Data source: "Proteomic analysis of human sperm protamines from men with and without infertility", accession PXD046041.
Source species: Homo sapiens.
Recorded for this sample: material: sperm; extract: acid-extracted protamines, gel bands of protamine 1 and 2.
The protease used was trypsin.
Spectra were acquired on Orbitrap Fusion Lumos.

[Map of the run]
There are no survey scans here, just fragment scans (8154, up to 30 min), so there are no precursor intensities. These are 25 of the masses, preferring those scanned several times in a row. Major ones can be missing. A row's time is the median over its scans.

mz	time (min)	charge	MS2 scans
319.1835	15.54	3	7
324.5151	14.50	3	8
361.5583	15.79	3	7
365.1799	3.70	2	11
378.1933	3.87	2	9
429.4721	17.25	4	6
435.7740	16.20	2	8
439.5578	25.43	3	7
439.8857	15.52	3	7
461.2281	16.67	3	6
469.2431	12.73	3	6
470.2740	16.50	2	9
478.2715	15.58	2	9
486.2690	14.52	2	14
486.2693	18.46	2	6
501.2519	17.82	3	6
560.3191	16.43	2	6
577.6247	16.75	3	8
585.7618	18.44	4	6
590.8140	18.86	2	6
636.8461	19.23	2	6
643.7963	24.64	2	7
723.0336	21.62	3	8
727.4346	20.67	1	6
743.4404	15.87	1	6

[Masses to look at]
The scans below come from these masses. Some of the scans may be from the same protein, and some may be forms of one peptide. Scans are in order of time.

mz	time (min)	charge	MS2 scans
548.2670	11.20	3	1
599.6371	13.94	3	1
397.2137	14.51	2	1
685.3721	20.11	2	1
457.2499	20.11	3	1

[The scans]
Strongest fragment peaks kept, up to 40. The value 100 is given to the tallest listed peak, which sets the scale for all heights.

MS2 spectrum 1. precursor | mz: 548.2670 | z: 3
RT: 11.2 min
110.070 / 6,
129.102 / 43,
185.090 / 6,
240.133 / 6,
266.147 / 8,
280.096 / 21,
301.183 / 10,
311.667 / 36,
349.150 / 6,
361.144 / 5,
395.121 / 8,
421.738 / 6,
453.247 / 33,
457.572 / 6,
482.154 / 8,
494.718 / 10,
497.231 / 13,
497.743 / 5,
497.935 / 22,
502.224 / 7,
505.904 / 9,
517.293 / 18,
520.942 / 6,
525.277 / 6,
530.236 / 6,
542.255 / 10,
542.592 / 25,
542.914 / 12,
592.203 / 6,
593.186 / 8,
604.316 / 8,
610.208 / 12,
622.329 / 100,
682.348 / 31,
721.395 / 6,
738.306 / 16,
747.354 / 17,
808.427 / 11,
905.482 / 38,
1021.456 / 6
Assigned peaks: y3 301.18; y5 525.28; y6 622.33; y6^2 311.67; y7 721.40; y8 808.43; y9 905.48; y9^2 453.25; y10^2 517.29; y13^2 682.35; y14^3 497.94; b2 280.10; b3 395.12; b4 482.15; b5 610.21; b6 738.31; b9 1021.46; y1-18 129.10; y6-18 604.32; b5-18 592.20; b5-17 593.19; b6-17^2 361.14; b9-18^2 502.22; precursor-18^3 542.26; precursor-17^3 542.59; internal PS 185.09; immonium H 110.07
Top hit: C[+47.9847]KDSQKPSVPSHGPK
Est. probability: 90%
Competing matches: none close

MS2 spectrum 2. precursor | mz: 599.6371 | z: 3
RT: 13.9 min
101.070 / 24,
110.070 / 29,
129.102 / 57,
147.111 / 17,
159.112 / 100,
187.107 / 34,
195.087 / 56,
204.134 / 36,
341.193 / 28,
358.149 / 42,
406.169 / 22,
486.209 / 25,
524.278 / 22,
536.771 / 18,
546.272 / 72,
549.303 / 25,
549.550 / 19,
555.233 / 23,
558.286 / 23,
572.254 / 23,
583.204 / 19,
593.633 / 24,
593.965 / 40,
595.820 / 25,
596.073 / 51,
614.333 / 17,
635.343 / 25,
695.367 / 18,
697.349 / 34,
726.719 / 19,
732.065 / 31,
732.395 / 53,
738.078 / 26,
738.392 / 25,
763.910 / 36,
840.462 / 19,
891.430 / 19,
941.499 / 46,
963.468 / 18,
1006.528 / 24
Assigned peaks: y1 147.11; y2 204.13; y7 697.35; y9 891.43; y1-18 129.10; y2-17 187.11; precursor-18^3 593.63; precursor-17^3 593.97; immonium H 110.07
Top hit: RKEYDTLGHSAFTSGK
Est. probability: 90%
Competing matches: none close

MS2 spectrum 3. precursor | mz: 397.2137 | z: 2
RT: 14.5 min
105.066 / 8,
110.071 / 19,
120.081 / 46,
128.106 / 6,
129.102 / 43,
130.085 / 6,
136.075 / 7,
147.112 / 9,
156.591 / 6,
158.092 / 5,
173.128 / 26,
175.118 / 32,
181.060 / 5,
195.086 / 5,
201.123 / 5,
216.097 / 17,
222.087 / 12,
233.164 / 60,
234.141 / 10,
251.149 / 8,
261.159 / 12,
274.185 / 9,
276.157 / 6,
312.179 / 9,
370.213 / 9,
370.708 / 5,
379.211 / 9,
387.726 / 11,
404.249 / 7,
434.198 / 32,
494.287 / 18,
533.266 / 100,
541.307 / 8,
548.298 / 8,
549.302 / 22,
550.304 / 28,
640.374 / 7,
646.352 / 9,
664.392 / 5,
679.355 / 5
Assigned peaks: y1 175.12; y4 434.20; y5 533.27; y6 646.35; b2 261.16; y1-17 158.09; a2 233.16; immonium F 120.08
Top hit: FIVGSDR
Est. probability: 70%
Competing matches: none close

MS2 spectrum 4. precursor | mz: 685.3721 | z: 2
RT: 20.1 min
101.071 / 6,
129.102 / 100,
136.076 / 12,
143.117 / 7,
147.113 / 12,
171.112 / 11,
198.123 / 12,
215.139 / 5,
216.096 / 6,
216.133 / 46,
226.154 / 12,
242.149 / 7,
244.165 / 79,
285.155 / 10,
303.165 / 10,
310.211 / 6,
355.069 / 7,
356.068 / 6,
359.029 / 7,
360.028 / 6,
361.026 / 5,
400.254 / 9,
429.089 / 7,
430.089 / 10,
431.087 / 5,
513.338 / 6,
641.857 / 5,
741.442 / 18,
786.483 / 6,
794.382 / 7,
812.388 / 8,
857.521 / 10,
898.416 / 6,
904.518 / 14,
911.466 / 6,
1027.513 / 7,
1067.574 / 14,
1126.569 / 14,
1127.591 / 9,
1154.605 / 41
Assigned peaks: y1 147.11; y2 244.17; y4 400.25; y5 513.34; y7 741.44; y8 904.52; y9 1067.57; y10 1154.61; y11^2 641.86; b2 216.13; b3 303.17; b9 1027.51; b10 1126.57; y1-18 129.10; y2-18 226.15; b2-18 198.12; b3-18 285.16; internal LG-28 143.12; internal LG 171.11; immonium Y 136.08
Top hit: SKSYYDILGVPK
Est. probability: 99%
Competing matches: none close

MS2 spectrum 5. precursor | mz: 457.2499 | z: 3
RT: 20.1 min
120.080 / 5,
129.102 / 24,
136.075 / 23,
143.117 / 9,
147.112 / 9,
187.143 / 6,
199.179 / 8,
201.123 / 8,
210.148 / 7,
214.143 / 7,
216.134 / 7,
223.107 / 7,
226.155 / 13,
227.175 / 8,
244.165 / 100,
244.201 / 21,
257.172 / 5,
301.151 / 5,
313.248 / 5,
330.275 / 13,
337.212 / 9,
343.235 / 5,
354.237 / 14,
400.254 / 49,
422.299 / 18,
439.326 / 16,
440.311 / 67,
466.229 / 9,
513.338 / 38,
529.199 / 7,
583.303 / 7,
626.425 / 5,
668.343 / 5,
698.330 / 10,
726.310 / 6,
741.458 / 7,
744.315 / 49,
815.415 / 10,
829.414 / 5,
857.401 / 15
The same neutral mass as scan 4, in a different charge state and at about the same time. Recurring here: that scan's b2, y1, y2, y4, y5 and y7.
Assigned peaks: y1 147.11; y2 244.17; y3 343.24; y4 400.25; y5 513.34; y5^2 257.17; y6 626.43; y7 741.46; b2 216.13; b4 466.23; b6 744.32; b7 857.40; y1-18 129.10; y2-18 226.16; b6-18 726.31; internal IL-28 199.18; internal IL 227.18; immonium Y 136.08
Top hit: SKSYYDILGVPK
Est. probability: 99%
Competing matches: none close

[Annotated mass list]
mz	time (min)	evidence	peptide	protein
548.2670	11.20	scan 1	C[+47.9847]KDSQKPSVPSHGPK	CIMIP3
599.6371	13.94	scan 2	RKEYDTLGHSAFTSGK	DNAJB9
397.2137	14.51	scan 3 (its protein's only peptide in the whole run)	FIVGSDR (uncertain)	MESD, if the peptide is right (rests on one peptide)
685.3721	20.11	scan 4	SKSYYDILGVPK	DNAJB9
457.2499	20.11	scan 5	SKSYYDILGVPK	DNAJB9

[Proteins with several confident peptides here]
- Scans 2, 4 and 5: 2 peptides of DnaJ homolog subfamily B member 9 (DNAJB9, Q9UBS3). These scans cover residues 24-35 and 83-98 of its 223 residues.